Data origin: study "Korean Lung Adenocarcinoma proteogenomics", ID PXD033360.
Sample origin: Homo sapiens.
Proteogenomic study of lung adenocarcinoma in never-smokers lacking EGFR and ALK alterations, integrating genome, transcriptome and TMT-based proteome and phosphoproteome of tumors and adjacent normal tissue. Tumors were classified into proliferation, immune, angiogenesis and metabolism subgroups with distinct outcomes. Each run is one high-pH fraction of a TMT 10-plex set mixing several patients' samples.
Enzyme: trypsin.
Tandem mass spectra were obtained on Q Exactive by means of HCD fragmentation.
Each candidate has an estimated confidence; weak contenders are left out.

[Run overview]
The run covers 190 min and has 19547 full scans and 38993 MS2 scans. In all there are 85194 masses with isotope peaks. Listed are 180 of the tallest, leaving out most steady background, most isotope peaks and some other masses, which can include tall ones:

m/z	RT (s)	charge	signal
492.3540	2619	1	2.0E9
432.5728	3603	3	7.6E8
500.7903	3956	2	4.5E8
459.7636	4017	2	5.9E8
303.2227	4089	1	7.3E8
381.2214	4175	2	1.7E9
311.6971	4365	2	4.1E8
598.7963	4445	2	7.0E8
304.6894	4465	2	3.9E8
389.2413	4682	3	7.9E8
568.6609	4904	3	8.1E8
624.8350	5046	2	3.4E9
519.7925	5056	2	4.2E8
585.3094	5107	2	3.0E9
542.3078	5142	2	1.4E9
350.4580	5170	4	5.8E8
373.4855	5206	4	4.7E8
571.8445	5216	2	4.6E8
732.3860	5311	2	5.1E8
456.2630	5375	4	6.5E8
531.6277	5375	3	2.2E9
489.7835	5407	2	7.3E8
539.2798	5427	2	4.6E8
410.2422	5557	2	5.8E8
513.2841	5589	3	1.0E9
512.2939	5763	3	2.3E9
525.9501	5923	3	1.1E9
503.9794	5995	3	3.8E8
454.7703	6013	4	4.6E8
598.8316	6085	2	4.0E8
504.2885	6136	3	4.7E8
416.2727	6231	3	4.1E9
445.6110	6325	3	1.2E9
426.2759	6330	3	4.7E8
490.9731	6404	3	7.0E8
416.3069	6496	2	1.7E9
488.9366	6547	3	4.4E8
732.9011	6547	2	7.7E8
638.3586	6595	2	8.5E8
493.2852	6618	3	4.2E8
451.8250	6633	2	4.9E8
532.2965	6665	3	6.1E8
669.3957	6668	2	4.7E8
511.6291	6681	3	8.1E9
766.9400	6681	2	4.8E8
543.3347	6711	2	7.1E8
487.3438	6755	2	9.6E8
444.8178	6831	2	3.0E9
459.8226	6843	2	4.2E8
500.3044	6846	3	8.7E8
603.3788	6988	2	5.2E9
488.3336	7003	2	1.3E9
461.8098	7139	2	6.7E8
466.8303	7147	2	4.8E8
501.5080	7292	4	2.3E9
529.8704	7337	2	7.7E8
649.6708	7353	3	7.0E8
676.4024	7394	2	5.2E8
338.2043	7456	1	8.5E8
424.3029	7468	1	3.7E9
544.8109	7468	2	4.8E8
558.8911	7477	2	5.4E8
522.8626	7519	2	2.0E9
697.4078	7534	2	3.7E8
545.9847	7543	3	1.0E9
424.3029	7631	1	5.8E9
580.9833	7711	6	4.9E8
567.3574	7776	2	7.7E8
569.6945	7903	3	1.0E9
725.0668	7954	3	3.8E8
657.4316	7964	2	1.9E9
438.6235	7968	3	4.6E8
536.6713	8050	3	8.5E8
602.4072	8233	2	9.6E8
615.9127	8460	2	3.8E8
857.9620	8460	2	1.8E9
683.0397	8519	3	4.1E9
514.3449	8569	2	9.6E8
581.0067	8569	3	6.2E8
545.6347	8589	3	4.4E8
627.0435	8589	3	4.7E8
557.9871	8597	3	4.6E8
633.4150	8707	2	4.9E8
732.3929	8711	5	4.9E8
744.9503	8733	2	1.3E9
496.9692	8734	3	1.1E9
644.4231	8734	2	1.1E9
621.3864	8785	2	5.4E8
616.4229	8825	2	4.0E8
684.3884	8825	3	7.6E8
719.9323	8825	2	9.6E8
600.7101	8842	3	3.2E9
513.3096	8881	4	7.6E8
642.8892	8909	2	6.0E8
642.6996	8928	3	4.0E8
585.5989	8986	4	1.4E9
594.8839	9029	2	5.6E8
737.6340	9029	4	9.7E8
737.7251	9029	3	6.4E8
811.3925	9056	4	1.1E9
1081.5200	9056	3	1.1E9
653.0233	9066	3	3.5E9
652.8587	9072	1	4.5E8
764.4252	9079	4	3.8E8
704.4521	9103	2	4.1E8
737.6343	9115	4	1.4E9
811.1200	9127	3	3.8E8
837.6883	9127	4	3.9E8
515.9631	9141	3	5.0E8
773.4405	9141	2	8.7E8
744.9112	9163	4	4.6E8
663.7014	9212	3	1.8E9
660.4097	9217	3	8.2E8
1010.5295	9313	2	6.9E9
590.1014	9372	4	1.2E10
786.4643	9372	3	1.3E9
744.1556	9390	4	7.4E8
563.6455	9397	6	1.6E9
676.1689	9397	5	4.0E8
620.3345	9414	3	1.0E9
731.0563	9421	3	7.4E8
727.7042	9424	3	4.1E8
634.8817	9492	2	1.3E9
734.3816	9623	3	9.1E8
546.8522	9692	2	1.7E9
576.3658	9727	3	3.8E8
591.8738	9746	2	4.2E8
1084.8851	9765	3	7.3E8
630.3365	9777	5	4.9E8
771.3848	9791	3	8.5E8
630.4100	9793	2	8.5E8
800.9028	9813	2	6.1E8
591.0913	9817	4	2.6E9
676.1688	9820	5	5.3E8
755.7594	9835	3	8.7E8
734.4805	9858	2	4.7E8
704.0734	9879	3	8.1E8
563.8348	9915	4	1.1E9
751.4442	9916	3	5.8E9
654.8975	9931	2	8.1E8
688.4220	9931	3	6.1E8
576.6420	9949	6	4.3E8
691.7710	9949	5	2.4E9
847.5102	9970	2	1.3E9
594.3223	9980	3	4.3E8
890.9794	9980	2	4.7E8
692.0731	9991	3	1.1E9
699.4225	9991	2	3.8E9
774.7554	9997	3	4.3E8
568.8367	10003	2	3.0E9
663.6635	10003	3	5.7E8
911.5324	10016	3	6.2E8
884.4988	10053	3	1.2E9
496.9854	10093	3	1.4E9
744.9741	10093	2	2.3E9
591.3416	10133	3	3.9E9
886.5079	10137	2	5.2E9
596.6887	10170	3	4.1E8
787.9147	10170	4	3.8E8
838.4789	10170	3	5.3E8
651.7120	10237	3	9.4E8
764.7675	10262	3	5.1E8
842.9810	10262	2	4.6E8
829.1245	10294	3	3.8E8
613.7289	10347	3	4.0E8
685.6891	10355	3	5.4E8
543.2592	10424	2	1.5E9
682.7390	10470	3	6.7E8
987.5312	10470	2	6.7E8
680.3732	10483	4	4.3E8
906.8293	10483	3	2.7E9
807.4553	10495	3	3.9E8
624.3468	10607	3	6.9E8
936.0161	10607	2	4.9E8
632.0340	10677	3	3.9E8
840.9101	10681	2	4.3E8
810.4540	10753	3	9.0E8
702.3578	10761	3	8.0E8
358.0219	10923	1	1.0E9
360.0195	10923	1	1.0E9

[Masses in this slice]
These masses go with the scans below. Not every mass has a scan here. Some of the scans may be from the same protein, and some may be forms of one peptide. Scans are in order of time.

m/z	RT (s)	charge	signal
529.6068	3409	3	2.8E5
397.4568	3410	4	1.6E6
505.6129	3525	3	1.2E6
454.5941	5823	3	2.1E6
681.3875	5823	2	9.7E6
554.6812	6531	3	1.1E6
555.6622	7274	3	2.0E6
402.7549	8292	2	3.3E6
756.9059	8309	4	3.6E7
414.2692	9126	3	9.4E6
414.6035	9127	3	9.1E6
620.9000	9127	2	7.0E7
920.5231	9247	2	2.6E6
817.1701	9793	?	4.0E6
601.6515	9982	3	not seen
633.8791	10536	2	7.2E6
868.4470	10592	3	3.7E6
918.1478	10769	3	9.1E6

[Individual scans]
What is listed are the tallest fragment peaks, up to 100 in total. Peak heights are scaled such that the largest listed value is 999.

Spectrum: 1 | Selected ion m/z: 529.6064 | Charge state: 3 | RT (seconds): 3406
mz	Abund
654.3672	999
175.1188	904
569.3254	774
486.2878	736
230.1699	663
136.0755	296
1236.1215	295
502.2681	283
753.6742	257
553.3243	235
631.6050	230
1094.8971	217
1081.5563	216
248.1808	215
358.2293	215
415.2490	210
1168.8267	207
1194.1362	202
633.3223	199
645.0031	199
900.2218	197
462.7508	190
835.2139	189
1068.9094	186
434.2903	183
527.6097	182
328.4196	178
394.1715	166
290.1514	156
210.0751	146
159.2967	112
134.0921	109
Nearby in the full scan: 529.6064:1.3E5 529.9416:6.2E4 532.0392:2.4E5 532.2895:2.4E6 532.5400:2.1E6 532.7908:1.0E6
Marked peaks:
  175.1188 y1 +R
  553.3243 y4 +QHL
  654.3672 y5 +T
  358.2293 b1 +(+229.16)-Q
  415.2490 b2 +G
  486.2878 b3 +A
  633.3223 b4 +M(+15.99)
  569.3254 b4-CH4SO
  136.0755 imm. Y
  230.1699 tag ion
Top candidate: (+229.16)-QGAM(+15.99)YHTQHLR - 99%
Source protein: Tensin-1 (TNS1, Q9HBL0)

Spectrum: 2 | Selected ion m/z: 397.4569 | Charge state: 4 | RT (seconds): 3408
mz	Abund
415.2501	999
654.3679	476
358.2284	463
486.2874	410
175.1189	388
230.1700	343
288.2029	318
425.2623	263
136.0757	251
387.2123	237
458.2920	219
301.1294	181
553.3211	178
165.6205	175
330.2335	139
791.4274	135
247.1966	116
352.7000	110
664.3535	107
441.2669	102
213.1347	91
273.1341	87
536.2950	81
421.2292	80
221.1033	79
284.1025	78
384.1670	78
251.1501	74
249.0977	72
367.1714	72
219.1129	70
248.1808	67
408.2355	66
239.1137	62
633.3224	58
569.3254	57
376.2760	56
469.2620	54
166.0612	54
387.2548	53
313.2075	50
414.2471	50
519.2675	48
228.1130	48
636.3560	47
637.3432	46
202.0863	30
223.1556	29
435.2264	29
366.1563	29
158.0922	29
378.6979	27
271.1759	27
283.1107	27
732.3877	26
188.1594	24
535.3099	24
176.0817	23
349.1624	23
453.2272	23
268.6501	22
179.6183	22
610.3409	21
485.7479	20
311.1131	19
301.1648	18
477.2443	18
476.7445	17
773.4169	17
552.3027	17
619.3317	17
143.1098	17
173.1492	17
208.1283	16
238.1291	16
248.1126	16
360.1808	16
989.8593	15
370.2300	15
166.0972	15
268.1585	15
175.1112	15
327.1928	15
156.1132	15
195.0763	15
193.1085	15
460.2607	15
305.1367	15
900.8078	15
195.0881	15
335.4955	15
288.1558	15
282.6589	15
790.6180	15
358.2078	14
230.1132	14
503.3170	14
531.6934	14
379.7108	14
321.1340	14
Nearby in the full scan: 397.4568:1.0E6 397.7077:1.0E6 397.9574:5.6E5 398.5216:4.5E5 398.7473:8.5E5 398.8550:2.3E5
The same neutral mass as scan 1, in a different charge state and at about the same time. Shared peaks include that scan's b1, b2, b3, b4, y1, y4 and y5.
Marked peaks:
  175.1189 y1 +R
  288.2029 y2 +L
  425.2623 y3 +H
  213.1347 y3(2+)
  553.3211 y4 +Q
  654.3679 y5 +T
  791.4274 y6 +H
  358.2284 b1 +(+229.16)-Q
  415.2501 b2 +G
  486.2874 b3 +A
  633.3224 b4 +M(+15.99)
  158.0922 y1-NH3
  271.1759 y2-NH3
  408.2355 y3-NH3
  535.3099 y4-H2O
  536.2950 y4-NH3
  268.6501 y4-NH3(2+)
  636.3560 y5-H2O
  637.3432 y5-NH3
  773.4169 y6-H2O
  387.2123 y6-H2O(2+)
  469.2620 b3-NH3
  569.3254 b4-CH4SO
  732.3877 b5-CH4SO
  330.2335 a1
  387.2548 a2
  458.2920 a3
  221.1033 int(HT-H2O)
  223.1556 int(HL-CO)
  230.1132 int(TQ)
  239.1137 int(HT)
  251.1501 int(HL)
  273.1341 int(YH-CO)
  301.1294 int(YH)
  349.1624 int(HTQ-H2O)
  367.1714 int(HTQ)
  136.0757 imm. Y
  230.1700 tag ion
Top candidate: (+229.16)-QGAM(+15.99)YHTQHLR - 99%
Source protein: Tensin-1 (TNS1, Q9HBL0)

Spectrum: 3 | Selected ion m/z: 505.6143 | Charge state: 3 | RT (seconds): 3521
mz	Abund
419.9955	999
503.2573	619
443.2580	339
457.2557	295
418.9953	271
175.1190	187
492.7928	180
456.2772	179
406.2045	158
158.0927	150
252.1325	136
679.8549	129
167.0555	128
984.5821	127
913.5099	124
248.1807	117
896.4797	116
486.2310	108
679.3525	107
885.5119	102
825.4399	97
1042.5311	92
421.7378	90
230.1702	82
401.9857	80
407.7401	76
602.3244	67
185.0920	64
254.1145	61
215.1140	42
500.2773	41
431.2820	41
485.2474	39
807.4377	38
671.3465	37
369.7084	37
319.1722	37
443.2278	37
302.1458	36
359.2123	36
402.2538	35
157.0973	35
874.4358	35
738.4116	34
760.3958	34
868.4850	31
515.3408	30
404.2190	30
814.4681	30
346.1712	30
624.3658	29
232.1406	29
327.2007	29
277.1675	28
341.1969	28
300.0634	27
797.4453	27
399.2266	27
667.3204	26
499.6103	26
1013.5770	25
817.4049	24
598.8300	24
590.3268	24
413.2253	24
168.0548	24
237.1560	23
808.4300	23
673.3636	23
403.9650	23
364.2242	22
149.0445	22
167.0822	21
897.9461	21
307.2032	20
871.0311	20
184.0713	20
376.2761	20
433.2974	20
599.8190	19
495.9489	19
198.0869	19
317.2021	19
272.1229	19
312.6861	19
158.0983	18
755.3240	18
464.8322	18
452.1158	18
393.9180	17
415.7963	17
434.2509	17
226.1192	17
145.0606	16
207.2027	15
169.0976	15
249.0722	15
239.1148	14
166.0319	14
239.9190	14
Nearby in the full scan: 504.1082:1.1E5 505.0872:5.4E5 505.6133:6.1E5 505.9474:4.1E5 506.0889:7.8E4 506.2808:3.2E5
Marked peaks:
  175.1190 y1 +R
  232.1406 y2 +G
  319.1722 y3 +S
  406.2045 y4 +S
  503.2573 y5 +P
  252.1325 y5(2+)
  602.3244 y6 +V
  673.3636 y7 +A
  760.3958 y8 +S
  874.4358 y10 +GG
  1042.5311 y12 +PA
  599.8190 y13(2+) +R
  317.2021 b1 +(+229.16)-S
  237.1560 b2(2+) +R
  421.7378 b7(2+)
  913.5099 b8 +A
  457.2557 b8(2+)
  598.8300 b11(2+) +VPS
  158.0927 y1-NH3
  215.1140 y2-NH3
  302.1458 y3-NH3
  485.2474 y5-H2O
  486.2310 y5-NH3
  456.2772 b2-NH3
  277.1675 b3-NH3(2+)
  624.3658 b4-NH3
  312.6861 b4-NH3(2+)
  341.1969 b5-NH3(2+)
  738.4116 b6-NH3
  369.7084 b6-NH3(2+)
  825.4399 b7-NH3
  413.2253 b7-NH3(2+)
  896.4797 b8-NH3
  885.5119 a8
  499.6103 precursor-H2O(3+)
  145.0606 int(GS)
  157.0973 int(PS-CO)
  167.0822 int(PS-H2O)
  169.0976 int(PA)
  185.0920 int(PS)
  226.1192 int(PAG)
  254.1145 int(PSS-H2O)
  272.1229 int(PSS)
  230.1702 tag ion
Top candidate: (+229.16)-SRPAGGSAVPSSGR - 99%
Source protein: Tensin-1 (TNS1, Q9HBL0)

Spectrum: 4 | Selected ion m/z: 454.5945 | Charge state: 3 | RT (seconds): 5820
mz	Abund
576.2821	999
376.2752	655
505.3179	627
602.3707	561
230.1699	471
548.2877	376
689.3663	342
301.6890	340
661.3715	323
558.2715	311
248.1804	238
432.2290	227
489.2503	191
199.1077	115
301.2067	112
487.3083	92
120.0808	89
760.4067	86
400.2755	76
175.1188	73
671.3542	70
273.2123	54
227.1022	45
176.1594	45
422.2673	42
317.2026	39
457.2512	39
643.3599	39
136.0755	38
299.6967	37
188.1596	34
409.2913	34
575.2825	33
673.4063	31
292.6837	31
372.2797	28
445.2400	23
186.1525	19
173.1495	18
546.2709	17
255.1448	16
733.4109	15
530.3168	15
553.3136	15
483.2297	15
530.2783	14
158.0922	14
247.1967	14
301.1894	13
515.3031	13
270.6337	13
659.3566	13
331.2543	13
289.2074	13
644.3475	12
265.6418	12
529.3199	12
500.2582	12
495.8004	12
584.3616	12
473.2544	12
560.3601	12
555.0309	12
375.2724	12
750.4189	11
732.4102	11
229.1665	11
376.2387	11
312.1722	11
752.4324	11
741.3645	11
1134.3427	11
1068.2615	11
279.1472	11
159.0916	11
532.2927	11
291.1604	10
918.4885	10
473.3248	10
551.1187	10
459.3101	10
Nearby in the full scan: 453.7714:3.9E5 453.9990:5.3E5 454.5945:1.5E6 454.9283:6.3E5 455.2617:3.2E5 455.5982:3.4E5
Marked peaks:
  376.2752 y1 +K(+229.16)
  505.3179 y2 +E
  602.3707 y3 +P
  301.6890 y3(2+)
  673.4063 y4 +A
  317.2026 b1 +(+229.16)-S
  432.2290 b2 +D
  489.2503 b3 +G
  576.2821 b4 +S
  689.3663 b5 +L
  760.4067 b6 +A
  487.3083 y2-H2O
  584.3616 y3-H2O
  292.6837 y3-H2O(2+)
  558.2715 b4-H2O
  671.3542 b5-H2O
  289.2074 a1
  548.2877 a4
  661.3715 a5
  732.4102 a6
  199.1077 int(PE-CO)
  227.1022 int(PE)
  230.1699 tag ion
Top candidate: (+229.16)-SDGSLAPEK(+229.16) - 99%
Source protein: N-acetylgalactosamine kinase (GALK2, Q01415)

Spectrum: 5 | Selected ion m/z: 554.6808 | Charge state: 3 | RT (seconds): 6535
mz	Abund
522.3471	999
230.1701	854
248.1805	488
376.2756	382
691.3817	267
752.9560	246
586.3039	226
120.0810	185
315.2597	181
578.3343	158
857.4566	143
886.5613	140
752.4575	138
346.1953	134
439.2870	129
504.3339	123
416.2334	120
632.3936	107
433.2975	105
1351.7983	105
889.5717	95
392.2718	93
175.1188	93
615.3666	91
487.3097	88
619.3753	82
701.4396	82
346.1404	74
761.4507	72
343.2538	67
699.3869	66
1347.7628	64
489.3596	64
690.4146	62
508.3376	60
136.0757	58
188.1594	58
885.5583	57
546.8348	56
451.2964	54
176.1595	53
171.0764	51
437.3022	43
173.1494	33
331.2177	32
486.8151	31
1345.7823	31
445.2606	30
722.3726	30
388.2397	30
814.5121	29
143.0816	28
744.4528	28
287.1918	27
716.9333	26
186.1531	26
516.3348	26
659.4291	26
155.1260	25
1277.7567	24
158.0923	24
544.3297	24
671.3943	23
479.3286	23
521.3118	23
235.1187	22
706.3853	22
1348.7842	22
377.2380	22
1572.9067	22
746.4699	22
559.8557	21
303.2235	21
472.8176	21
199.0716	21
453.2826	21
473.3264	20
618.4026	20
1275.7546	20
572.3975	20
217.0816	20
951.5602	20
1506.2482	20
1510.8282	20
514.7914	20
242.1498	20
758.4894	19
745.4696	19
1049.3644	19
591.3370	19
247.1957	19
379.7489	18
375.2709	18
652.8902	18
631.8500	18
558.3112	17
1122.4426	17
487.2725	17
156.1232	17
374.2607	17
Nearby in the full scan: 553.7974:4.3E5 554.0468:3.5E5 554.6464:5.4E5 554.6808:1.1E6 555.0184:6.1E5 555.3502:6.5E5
Marked peaks:
  376.2756 y1 +K(+229.16)
  433.2975 y2 +G
  619.3753 y3 +W
  690.4146 y4 +A
  761.4507 y5 +A
  559.8557 y6(2+) +K(+229.16)
  331.2177 b1 +(+229.16)-T
  445.2606 b2 +N
  544.3297 b3 +V
  451.2964 b4(2+) +K(+229.16)
  486.8151 b5(2+) +A
  303.2235 a1
  516.3348 a3
  230.1701 tag ion
Top candidate: (+229.16)-TNVK(+229.16)AAWGK(+229.16) - 90%
Source protein: Hemoglobin subunit alpha (HBA1, P69905) (or a close relative)

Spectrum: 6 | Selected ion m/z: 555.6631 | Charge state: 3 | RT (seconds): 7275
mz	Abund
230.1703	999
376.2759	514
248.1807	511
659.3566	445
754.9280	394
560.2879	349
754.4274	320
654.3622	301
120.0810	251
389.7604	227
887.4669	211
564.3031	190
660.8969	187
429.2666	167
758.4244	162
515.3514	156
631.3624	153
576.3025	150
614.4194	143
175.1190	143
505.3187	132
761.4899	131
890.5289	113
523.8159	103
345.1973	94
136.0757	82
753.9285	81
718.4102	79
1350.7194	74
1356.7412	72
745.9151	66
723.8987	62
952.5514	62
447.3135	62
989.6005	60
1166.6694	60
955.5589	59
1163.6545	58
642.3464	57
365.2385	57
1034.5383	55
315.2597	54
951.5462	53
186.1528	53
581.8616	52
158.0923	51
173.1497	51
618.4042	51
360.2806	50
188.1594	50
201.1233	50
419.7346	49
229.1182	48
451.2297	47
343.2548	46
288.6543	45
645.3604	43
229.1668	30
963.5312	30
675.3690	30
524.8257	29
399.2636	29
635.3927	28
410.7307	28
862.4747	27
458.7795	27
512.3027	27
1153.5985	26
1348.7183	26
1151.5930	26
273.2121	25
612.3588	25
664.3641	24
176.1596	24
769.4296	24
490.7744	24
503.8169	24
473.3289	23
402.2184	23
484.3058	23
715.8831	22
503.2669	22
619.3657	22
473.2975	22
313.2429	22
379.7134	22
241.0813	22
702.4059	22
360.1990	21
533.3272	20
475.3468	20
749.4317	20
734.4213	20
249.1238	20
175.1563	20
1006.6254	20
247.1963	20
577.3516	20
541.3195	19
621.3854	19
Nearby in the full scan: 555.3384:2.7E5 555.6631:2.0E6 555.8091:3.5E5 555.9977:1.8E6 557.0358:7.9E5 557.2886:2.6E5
Marked peaks:
  376.2759 y1 +K(+229.16)
  389.7604 y4(2+) +FVR
  1006.6254 y6 +VE
  503.8169 y6(2+)
  581.8616 y8(2+) +GV
  660.8969 y10(2+) +GT
  345.1973 b1 +(+229.16)-D
  402.2184 b2 +G
  503.2669 b3 +T
  560.2879 b4 +G
  659.3566 b5 +V
  758.4244 b6 +V
  887.4669 b7 +E
  1034.5383 b8 +F
  645.3604 b10(2+) +VR
  515.3514 y2-NH3
  614.4194 y3-NH3
  761.4899 y4-NH3
  890.5289 y5-NH3
  989.6005 y6-NH3
  631.3624 a5
  120.0810 imm. F
  230.1703 tag ion
Top candidate: (+229.16)-DGTGVVEFVRK(+229.16) - 99%
Source protein: Serine/arginine-rich splicing factor 1 (SRSF1, Q07955)

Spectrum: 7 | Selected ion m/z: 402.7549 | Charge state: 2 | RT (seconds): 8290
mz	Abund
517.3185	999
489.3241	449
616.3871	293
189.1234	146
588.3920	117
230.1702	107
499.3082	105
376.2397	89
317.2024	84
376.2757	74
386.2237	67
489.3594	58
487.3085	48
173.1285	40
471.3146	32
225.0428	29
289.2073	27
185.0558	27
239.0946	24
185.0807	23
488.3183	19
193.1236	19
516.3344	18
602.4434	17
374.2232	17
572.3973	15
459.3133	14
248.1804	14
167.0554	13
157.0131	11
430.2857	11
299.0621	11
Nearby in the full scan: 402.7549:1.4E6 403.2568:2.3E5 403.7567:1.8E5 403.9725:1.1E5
Marked peaks: -
Top candidate: no confident match

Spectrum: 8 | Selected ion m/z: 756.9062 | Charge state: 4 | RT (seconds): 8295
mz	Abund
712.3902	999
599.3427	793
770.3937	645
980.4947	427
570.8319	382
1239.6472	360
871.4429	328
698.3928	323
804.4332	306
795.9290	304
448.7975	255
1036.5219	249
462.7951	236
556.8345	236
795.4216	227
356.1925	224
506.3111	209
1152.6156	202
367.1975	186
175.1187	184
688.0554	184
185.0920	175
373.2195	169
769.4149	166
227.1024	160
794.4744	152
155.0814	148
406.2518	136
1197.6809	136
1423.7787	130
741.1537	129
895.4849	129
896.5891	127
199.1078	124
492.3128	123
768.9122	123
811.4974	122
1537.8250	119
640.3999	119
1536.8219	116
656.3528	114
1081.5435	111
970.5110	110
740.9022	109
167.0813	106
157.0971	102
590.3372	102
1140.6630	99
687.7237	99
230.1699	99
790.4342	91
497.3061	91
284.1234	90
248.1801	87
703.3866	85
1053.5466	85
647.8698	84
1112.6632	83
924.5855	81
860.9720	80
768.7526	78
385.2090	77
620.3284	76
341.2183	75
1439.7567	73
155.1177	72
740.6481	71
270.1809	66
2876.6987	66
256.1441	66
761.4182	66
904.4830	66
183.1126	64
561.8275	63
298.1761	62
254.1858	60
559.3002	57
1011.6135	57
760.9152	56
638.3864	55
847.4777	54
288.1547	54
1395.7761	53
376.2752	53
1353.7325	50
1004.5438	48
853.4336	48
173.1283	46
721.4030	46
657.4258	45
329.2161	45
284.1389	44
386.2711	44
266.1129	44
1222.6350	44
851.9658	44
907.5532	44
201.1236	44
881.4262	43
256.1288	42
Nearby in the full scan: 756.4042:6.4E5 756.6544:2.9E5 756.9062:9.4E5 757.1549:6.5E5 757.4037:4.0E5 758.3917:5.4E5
Marked peaks:
  175.1187 y1 +R
  373.2195 y3 +PT
  559.3002 y4 +W
  656.3528 y5 +P
  770.3937 y7 +GG
  871.4429 y8 +T
  970.5110 y9 +V
  386.2711 b1 +(+229.16)-R
  657.4258 b4 +LTG
  329.2161 b4(2+)
  811.4974 b6 +PG
  406.2518 b6(2+)
  924.5855 b7 +L
  462.7951 b7(2+)
  1011.6135 b8 +S
  506.3111 b8(2+)
  1140.6630 b9 +E
  570.8319 b9(2+)
  1197.6809 b10 +G
  599.3427 b10(2+)
  647.8698 b11(2+) +P
  1423.7787 b12 +E
  712.3902 b12(2+)
  760.9152 b13(2+) +P
  804.4332 b14(2+) +S
  860.9720 b15(2+) +I
  904.4830 b16(2+) +S
  356.1925 y3-NH3
  853.4336 y8-H2O
  1053.5466 y10-CH4SO
  1152.6156 y11-CH4SO
  1239.6472 y12-CH4SO
  1439.7567 y14-CH4SO
  1536.8219 y15-CH4SO
  640.3999 b4-NH3
  794.4744 b6-NH3
  907.5532 b7-NH3
  497.3061 b8-H2O(2+)
  561.8275 b9-H2O(2+)
  590.3372 b10-H2O(2+)
  703.3866 b12-H2O(2+)
  795.4216 b14-H2O(2+)
  851.9658 b15-H2O(2+)
  895.4849 b16-H2O(2+)
  896.5891 a7
  1112.6632 a9
  1395.7761 a12
  740.6481 precursor-CH4SO(4+)
  155.0814 int(GP)
  157.0971 int(PS-CO)
  167.0813 int(PS-H2O)
  173.1283 int(LS-CO)
  183.1126 int(LS-H2O)
  185.0920 int(PS)
  199.1078 int(PT)
  201.1236 int(LS)
  227.1024 int(PE)
  256.1288 int(TGP)
  256.1441 int(PW-CO)
  266.1129 int(EGP-H2O)
  284.1234 int(EGP)
  284.1389 int(PW)
  288.1547 int(SIS)
  298.1761 int(PSI)
  385.2090 int(PSIS)
  230.1699 tag ion
  740.9022 precursor-CH4SO(4+) isotope
  741.1537 precursor-CH4SO(4+) 2nd isotope
  761.4182 b13(2+) isotope
  795.9290 b14-H2O(2+) isotope
  1537.8250 y15-CH4SO isotope
Top candidate: (+229.16)-RLTGPGLSEGPEPSISVM(+15.99)VTGGPWPTR selected as M+1 - 90%
Source protein: Marginal zone B- and B1-cell-specific protein (MZB1, Q8WU39)

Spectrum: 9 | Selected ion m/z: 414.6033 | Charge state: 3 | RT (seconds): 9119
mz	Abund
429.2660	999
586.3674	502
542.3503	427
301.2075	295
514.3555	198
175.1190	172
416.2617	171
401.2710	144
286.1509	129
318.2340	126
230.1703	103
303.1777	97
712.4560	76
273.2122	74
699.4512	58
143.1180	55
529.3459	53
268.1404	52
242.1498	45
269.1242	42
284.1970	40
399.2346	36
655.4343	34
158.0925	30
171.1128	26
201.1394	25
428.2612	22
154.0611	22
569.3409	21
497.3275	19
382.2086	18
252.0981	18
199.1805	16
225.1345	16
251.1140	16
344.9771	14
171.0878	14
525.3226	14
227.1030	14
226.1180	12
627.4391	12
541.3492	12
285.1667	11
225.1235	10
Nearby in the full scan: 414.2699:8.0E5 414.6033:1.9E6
Marked peaks:
  175.1190 y1 +R
  303.1777 y2 +Q
  416.2617 y3 +I
  529.3459 y4 +L
  586.3674 y5 +G
  699.4512 y6 +L
  301.2075 b1 +(+229.16)-A
  429.2660 b2 +Q
  542.3503 b3 +L
  655.4343 b4 +L
  712.4560 b5 +G
  158.0925 y1-NH3
  285.1667 y2-H2O
  286.1509 y2-NH3
  399.2346 y3-NH3
  569.3409 y5-NH3
  525.3226 b3-NH3
  273.2122 a1
  401.2710 a2
  514.3555 a3
  627.4391 a4
  143.1180 int(LG-CO)
  171.1128 int(LG)
  242.1498 int(QL)
  284.1970 int(LLG)
  230.1703 tag ion
Top candidate: (+229.16)-AQLLGLIQR selected as M+1 - 99%
Source protein: GTPase IMAP family member 4 (GIMAP4, Q9NUV9)

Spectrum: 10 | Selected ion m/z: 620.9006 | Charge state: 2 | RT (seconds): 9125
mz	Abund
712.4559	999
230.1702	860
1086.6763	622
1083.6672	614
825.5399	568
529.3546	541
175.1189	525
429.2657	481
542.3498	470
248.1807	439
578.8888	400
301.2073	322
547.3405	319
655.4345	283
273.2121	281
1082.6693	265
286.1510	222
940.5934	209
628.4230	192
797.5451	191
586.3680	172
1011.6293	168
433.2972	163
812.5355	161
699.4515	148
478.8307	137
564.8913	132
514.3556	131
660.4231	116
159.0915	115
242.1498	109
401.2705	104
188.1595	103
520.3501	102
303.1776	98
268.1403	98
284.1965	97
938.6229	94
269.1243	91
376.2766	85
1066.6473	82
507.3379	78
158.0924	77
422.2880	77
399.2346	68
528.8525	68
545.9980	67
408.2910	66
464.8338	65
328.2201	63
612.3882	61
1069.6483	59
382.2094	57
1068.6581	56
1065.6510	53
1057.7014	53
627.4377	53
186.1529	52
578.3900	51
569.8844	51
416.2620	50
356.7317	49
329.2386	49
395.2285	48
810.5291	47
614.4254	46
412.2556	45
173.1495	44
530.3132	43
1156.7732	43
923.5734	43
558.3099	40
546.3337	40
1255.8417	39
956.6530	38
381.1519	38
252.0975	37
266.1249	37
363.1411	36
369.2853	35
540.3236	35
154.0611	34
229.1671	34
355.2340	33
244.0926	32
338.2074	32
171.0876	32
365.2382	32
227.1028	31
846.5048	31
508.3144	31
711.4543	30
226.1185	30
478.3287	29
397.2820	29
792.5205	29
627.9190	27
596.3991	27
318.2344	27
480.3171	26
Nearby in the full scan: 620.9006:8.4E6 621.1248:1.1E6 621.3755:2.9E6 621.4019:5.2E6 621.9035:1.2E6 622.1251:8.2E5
Marked peaks:
  175.1189 y1 +R
  303.1776 y2 +Q
  416.2620 y3 +I
  586.3680 y5 +GL
  699.4515 y6 +L
  812.5355 y7 +L
  940.5934 y8 +Q
  301.2073 b1 +(+229.16)-A
  429.2657 b2 +Q
  542.3498 b3 +L
  655.4345 b4 +L
  712.4559 b5 +G
  825.5399 b6 +L
  938.6229 b7 +I
  158.0924 y1-NH3
  286.1510 y2-NH3
  399.2346 y3-NH3
  923.5734 y8-NH3
  273.2121 a1
  401.2705 a2
  514.3556 a3
  627.4377 a4
  797.5451 a6
  612.3882 precursor-NH3(2+)
  242.1498 int(QL)
  284.1965 int(LLG)
  355.2340 int(QLL)
  397.2820 int(LLGL)
  412.2556 int(QLLG)
  230.1702 tag ion
Top candidate: (+229.16)-AQLLGLIQR - 99%
Source protein: GTPase IMAP family member 4 (GIMAP4, Q9NUV9)

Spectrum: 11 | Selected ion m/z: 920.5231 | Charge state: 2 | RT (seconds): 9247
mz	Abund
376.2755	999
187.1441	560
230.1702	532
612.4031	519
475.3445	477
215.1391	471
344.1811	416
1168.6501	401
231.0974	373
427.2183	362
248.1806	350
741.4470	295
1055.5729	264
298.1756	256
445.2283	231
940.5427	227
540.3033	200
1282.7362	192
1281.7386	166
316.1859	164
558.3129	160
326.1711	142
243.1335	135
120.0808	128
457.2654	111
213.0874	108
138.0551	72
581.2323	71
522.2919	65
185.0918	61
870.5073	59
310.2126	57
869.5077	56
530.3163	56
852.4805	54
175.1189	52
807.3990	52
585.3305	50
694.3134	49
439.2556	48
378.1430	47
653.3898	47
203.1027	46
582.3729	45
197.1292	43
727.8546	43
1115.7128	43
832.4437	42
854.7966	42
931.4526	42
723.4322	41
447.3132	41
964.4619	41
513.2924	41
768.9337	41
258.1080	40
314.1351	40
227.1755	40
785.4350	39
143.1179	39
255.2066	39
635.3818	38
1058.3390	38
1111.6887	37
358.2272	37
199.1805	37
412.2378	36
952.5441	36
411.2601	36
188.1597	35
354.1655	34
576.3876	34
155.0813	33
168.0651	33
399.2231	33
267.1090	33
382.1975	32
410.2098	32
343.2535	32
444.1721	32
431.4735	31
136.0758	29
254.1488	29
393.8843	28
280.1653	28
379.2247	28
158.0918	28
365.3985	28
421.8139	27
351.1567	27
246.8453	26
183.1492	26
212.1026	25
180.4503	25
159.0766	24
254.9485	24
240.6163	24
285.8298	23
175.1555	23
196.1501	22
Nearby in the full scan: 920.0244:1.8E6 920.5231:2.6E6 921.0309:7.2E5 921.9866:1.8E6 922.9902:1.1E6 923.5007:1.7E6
Marked peaks: -
Top candidate: unidentified

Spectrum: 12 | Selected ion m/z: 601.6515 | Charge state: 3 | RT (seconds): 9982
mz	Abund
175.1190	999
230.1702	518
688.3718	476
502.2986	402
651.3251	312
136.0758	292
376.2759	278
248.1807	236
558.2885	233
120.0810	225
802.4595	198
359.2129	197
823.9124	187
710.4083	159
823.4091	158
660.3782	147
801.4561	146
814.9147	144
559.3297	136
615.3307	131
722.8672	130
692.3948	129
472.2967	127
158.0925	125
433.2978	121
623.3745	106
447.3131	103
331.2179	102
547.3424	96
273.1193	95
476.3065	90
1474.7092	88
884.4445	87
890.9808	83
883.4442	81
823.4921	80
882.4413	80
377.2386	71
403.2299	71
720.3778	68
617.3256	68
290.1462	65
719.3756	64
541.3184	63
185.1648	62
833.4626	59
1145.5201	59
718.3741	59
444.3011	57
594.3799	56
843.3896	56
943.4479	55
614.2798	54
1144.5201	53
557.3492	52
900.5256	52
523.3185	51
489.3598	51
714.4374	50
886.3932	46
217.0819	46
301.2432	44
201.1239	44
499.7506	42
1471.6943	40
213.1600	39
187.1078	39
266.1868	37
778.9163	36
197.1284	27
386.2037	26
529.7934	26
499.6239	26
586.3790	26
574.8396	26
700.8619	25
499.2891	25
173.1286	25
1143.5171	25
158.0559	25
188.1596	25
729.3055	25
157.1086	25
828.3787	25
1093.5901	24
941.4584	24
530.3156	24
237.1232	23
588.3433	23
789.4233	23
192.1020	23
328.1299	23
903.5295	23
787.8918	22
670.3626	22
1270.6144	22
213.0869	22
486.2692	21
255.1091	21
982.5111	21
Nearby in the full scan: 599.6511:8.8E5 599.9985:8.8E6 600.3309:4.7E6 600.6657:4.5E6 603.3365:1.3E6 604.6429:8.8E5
Marked peaks: -
Top candidate: unassigned

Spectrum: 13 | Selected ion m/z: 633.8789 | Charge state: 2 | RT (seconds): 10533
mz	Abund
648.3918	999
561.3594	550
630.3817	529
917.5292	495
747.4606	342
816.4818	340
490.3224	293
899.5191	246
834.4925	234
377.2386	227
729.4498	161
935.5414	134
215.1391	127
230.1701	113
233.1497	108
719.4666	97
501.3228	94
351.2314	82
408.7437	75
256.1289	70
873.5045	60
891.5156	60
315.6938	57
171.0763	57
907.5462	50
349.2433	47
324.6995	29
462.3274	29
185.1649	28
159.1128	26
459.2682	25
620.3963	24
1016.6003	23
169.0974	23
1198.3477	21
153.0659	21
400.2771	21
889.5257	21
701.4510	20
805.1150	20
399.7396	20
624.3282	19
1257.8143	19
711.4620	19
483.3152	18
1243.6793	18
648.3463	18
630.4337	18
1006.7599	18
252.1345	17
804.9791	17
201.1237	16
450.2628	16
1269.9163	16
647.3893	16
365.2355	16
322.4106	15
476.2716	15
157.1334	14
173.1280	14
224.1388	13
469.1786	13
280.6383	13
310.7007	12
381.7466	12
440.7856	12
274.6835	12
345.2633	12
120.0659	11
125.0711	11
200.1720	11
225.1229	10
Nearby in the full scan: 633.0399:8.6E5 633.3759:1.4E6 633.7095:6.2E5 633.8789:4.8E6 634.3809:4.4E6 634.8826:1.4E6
Marked peaks:
  120.0659 y1 +T
  233.1497 y2 +L
  377.2386 b1 +(+229.16)-F
  490.3224 b2 +L
  561.3594 b3 +A
  648.3918 b4 +S
  747.4606 b5 +V
  834.4925 b6 +S
  935.5414 b7 +T
  215.1391 y2-H2O
  630.3817 b4-H2O
  729.4498 b5-H2O
  816.4818 b6-H2O
  917.5292 b7-H2O
  1016.6003 b8-H2O
  349.2433 a1
  462.3274 a2
  620.3963 a4
  719.4666 a5
  907.5462 a7
  173.1280 int(TV-CO)
  201.1237 int(TV)
  230.1701 tag ion
Top candidate: (+229.16)-FLASVSTVLT - 99%
Source protein: Hemoglobin subunit alpha (HBA1, P69905) (or a close relative)

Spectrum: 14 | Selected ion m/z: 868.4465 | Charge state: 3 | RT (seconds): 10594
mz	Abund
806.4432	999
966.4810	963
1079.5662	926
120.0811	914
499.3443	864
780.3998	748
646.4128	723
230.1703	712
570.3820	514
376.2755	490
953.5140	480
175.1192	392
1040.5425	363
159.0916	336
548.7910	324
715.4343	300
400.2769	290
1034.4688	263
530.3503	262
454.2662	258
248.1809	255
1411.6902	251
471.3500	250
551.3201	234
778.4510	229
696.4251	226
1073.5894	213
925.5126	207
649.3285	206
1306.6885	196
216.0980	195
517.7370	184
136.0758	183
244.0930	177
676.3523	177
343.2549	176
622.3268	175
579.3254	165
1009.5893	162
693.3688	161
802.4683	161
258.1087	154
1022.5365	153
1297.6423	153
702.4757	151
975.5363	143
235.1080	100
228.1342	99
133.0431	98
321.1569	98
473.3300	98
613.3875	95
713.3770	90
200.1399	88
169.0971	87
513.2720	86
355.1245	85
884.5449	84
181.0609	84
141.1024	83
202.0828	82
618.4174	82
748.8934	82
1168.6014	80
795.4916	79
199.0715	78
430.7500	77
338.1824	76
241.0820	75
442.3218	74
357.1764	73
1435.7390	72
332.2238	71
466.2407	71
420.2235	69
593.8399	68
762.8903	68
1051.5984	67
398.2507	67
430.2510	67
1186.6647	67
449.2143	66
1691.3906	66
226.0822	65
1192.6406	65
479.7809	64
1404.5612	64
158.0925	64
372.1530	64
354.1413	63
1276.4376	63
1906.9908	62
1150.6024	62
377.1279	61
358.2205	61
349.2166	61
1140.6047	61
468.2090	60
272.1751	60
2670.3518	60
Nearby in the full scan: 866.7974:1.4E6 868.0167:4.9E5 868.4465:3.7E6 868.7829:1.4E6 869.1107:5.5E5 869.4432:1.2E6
Marked peaks:
  175.1192 y1 +R
  338.1824 y2 +Y
  466.2407 y3 +Q
  579.3254 y4 +L
  693.3688 y5 +N
  780.3998 y6 +S
  966.4810 y7 +W
  1079.5662 y8 +I
  1192.6406 y9 +I
  1306.6885 y10 +N
  1435.7390 y11 +E
  343.2549 b1 +(+229.16)-L
  400.2769 b2 +G
  499.3443 b3 +V
  646.4128 b4 +F
  806.4432 b5 +C(+57.02)
  953.5140 b6 +F
  1040.5425 b7 +S
  1168.6014 b8 +Q
  1297.6423 b9 +E
  1411.6902 b10 +N
  158.0925 y1-NH3
  321.1569 y2-NH3
  449.2143 y3-NH3
  1022.5365 b7-H2O
  1150.6024 b8-H2O
  471.3500 a3
  618.4174 a4
  778.4510 a5
  925.5126 a6
  1140.6047 a8
  200.1399 int(NI-CO)
  202.0828 int(SN)
  216.0980 int(SQ)
  226.0822 int(EN-H2O)
  228.1342 int(NI)
  235.1080 int(FS)
  244.0930 int(EN)
  258.1087 int(QE)
  354.1413 int(QEN-H2O)
  357.1764 int(ENI)
  372.1530 int(QEN)
  120.0811 imm. F
  133.0431 imm. C(cam)
  136.0758 imm. Y
  159.0916 imm. W
  230.1703 tag ion
Top candidate: (+229.16)-LGVFC(+57.02)FSQENIIWSNLQYR - 99%
Source protein: Thrombospondin-3 (THBS3, P49746)

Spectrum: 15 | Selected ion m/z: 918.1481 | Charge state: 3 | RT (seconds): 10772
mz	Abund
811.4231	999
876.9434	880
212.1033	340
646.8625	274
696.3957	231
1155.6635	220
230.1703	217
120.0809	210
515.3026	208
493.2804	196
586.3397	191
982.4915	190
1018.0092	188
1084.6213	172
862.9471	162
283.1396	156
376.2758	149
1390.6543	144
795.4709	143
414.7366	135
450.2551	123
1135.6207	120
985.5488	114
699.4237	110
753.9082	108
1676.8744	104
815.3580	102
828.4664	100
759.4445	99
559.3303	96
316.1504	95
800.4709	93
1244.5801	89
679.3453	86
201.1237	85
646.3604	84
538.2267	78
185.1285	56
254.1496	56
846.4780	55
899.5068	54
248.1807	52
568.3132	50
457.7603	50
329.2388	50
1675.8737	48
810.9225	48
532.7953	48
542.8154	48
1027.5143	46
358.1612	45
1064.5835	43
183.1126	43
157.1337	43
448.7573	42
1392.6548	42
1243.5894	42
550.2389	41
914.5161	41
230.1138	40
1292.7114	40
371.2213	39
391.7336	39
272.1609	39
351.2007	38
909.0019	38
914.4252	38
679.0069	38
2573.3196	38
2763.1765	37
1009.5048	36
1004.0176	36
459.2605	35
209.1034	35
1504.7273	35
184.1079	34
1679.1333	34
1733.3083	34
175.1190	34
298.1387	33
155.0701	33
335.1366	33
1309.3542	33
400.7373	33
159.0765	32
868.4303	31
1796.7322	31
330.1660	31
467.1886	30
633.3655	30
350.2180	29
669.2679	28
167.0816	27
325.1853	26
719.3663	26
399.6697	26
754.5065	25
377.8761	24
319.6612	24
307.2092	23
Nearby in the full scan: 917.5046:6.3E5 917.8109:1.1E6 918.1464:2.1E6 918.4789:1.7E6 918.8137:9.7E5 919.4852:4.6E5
Marked peaks:
  329.2388 b1 +(+229.16)-V
  515.3026 b3 +AD
  586.3397 b4 +A
  699.4237 b5 +L
  800.4709 b6 +T
  914.5161 b7 +N
  985.5488 b8 +A
  1084.6213 b9 +V
  1155.6635 b10 +A
  1292.7114 b11 +H
  646.8625 b11(2+)
  696.3957 b12(2+) +V
  753.9082 b13(2+) +D
  811.4231 b14(2+) +D
  876.9434 b15(2+) +M
  982.4915 b17(2+) +PN
  1018.0092 b18(2+) +A
  316.1504 y3-H2O
  868.4303 b15-NH3(2+)
  1009.5048 b18-NH3(2+)
  157.1337 int(AL-CO)
  159.0765 int(SA)
  183.1126 int(LS-H2O)
  184.1079 int(PN-CO)
  185.1285 int(AL)
  201.1237 int(LS)
  209.1034 int(AH)
  212.1033 int(PN)
  254.1496 int(ALS-H2O)
  272.1609 int(ALS)
  283.1396 int(PNA)
  467.1886 int(HVDD)
  230.1703 tag ion
Top candidate: (+229.16)-VADALTNAVAHVDDMPNALSALSDL - 90%
Source protein: Hemoglobin subunit alpha (HBA1, P69905) (or a close relative)

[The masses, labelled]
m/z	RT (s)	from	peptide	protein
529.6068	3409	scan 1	(+229.16)-QGAM(+15.99)YHTQHLR	TNS1
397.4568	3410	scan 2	(+229.16)-QGAM(+15.99)YHTQHLR	TNS1
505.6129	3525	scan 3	(+229.16)-SRPAGGSAVPSSGR	TNS1
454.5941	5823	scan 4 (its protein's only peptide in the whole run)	(+229.16)-SDGSLAPEK(+229.16)	GALK2 (rests on one peptide)
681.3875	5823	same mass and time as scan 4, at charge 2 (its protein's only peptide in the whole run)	(+229.16)-SDGSLAPEK(+229.16)	GALK2 (rests on one peptide)
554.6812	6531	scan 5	(+229.16)-TNVK(+229.16)AAWGK(+229.16)	HBA1 (or a close relative)
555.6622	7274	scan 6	(+229.16)-DGTGVVEFVRK(+229.16)	SRSF1
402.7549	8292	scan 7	unknown	-
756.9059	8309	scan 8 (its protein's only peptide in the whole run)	(+229.16)-RLTGPGLSEGPEPSISVM(+15.99)VTGGPWPTR selected as M+1	MZB1 (rests on one peptide)
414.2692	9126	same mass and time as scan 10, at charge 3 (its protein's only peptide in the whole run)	(+229.16)-AQLLGLIQR	GIMAP4 (rests on one peptide)
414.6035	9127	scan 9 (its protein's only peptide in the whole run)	(+229.16)-AQLLGLIQR selected as M+1	GIMAP4 (rests on one peptide)
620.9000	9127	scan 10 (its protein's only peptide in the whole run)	(+229.16)-AQLLGLIQR	GIMAP4 (rests on one peptide)
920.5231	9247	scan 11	unknown	-
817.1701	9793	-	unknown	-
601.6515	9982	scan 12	unknown	-
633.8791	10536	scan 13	(+229.16)-FLASVSTVLT	HBA1 (or a close relative)
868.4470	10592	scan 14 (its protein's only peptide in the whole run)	(+229.16)-LGVFC(+57.02)FSQENIIWSNLQYR	THBS3 (rests on one peptide)
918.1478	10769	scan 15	(+229.16)-VADALTNAVAHVDDMPNALSALSDL	HBA1 (or a close relative)

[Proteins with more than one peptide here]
- Scans 1, 2 and 3: 2 peptides of Tensin-1 (TNS1, Q9HBL0). These scans cover residues 579-603 of its 1839 residues.
- Scans 5, 13 and 15: 3 peptides of Hemoglobin subunit alpha (HBA1, P69905). These scans cover residues 9-17, 63-87 and 129-138 of its 142 residues.